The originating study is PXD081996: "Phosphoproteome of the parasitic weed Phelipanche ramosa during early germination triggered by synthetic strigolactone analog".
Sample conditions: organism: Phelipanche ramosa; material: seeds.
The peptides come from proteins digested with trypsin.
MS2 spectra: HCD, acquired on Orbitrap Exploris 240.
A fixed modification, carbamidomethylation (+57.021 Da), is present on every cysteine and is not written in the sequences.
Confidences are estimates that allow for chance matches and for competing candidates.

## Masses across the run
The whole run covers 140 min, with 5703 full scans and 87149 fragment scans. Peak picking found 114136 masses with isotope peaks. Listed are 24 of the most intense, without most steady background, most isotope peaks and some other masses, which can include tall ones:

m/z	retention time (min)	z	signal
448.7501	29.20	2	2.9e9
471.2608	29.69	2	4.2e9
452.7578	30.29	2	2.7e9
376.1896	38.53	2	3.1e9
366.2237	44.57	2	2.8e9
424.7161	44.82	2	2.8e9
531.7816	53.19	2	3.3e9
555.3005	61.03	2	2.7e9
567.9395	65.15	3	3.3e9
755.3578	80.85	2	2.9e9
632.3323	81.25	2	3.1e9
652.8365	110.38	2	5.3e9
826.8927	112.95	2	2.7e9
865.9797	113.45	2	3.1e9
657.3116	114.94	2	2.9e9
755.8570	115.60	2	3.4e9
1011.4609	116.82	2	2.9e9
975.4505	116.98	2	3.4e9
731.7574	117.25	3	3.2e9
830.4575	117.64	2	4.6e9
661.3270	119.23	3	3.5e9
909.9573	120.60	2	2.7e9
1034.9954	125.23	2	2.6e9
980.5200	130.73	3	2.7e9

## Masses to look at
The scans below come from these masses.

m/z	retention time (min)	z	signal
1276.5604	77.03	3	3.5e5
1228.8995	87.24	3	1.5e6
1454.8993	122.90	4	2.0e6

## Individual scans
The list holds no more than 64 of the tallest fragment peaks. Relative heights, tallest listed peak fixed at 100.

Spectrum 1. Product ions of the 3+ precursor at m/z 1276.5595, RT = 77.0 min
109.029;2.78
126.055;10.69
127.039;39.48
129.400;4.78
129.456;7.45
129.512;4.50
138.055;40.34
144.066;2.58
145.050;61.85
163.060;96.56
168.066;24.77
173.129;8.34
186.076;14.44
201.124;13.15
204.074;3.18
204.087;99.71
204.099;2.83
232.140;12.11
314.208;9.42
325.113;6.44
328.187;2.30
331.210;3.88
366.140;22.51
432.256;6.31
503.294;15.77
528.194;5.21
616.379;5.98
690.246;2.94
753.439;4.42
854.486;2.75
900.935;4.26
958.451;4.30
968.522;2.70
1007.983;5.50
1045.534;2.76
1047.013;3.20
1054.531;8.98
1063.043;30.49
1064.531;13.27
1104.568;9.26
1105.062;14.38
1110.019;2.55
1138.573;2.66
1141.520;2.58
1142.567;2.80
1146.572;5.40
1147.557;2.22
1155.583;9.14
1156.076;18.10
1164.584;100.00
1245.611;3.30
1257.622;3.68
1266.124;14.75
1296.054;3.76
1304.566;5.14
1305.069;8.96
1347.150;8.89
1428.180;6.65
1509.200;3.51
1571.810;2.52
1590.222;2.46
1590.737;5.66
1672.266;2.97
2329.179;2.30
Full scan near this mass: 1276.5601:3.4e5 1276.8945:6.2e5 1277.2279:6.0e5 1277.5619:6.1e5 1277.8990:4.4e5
Marked peaks: 138.055 = ox HexNAc fragment; 144.066 = ox HexNAc fragment; 168.066 = ox HexNAc-2H2O; 173.129 = a2; 186.076 = ox HexNAc-H2O; 201.124 = b2; 204.087 = ox HexNAc; 232.140 = y2; 314.208 = b3; 328.187 = internal IVD; 331.210 = y3; 366.140 = ox HexHexNAc; 432.256 = y4; 503.294 = y5; 528.194 = ox Hex2HexNAc; 616.379 = y6; 753.439 = y7; 854.486 = y8; 968.522 = y9; 1063.043 = Y0^2; 1164.584 = Y1^2; 1266.124 = Y2^2; 1347.150 = Y3^2; 1428.180 = Y4^2; 1509.200 = Y5^2
Possible identities:
1. TVIVDNNTWNNTHIATVGR + an N-glycan of composition HexNAc2Hex8 (+1702.581 Da) (site open) (fairly confident, 90%)

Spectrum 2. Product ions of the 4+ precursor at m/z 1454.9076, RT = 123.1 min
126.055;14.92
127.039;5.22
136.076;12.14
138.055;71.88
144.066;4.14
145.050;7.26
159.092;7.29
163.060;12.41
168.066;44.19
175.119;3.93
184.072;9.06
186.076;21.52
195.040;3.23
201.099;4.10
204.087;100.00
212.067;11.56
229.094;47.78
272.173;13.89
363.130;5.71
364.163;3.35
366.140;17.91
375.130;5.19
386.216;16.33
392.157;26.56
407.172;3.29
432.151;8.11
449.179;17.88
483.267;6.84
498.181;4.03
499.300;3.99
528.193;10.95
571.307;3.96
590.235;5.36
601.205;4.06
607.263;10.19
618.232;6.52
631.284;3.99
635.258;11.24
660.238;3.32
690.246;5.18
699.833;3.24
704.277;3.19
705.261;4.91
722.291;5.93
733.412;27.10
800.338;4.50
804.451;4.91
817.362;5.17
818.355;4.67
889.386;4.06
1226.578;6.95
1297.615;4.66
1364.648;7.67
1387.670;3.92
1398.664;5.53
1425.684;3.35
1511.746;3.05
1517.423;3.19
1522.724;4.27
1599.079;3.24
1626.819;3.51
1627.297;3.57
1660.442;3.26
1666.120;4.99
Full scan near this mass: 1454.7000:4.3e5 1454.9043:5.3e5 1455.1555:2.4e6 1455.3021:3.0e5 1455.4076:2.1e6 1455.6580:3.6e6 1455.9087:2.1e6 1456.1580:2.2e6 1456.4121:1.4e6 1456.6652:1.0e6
Marked peaks: no ion series assigned
Possible identities: not identified

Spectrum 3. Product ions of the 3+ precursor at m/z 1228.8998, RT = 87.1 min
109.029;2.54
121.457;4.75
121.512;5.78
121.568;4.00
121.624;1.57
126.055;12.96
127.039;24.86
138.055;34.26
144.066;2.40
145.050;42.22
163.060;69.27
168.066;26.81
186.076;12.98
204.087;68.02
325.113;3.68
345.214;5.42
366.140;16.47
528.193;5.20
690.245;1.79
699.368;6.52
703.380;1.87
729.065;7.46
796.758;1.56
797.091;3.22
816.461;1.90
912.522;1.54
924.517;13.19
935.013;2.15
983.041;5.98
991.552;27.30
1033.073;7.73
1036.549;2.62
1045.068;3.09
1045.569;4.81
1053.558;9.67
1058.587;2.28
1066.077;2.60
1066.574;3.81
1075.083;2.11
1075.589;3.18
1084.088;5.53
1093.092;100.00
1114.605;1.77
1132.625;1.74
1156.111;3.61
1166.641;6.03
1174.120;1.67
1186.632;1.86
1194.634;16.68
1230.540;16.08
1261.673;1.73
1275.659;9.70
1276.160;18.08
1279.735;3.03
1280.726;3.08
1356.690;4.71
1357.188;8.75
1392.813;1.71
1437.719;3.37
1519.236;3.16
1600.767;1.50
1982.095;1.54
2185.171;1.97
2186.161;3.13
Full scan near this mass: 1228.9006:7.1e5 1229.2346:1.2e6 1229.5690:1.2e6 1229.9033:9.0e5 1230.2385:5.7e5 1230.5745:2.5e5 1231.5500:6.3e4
Marked peaks: 138.055 = ox HexNAc fragment; 144.066 = ox HexNAc fragment; 168.066 = ox HexNAc-2H2O; 186.076 = ox HexNAc-H2O; 204.087 = ox HexNAc; 345.214 = y3; 366.140 = ox HexHexNAc; 528.193 = ox Hex2HexNAc; 699.368 = y6; 703.380 = b7; 729.065 = Y1^3; 796.758 = Y2^3; 797.091 = Y2^3 iso1; 816.461 = b8; 912.522 = b9-17; 924.517 = y8; 935.013 = y17^2; 991.552 = Y0^2; 1053.558 = y9; 1058.587 = b10; 1093.092 = Y1^2; 1166.641 = y10; 1194.634 = Y2^2; 1275.659 = Y3^2; 1276.160 = Y3^2 iso1; 1279.735 = y11; 1356.690 = Y4^2; 1357.188 = Y4^2 iso1; 1392.813 = y12; 1437.719 = Y5^2; 1982.095 = Y0; 2185.171 = Y1; 2186.161 = Y1 iso1
Possible identities:
1. IGFN[Glycan:HexNAc2Hex8]GTLLIEPKPQEPTK (fairly confident, 90%)

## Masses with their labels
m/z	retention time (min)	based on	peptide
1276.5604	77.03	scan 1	TVIVDNNTWNNTHIATVGR with an N-glycan of composition HexNAc2Hex8 (+1702.581 Da) (unlocalised)
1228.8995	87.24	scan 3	IGFN[Glycan:HexNAc2Hex8]GTLLIEPKPQEPTK
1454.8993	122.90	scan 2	unknown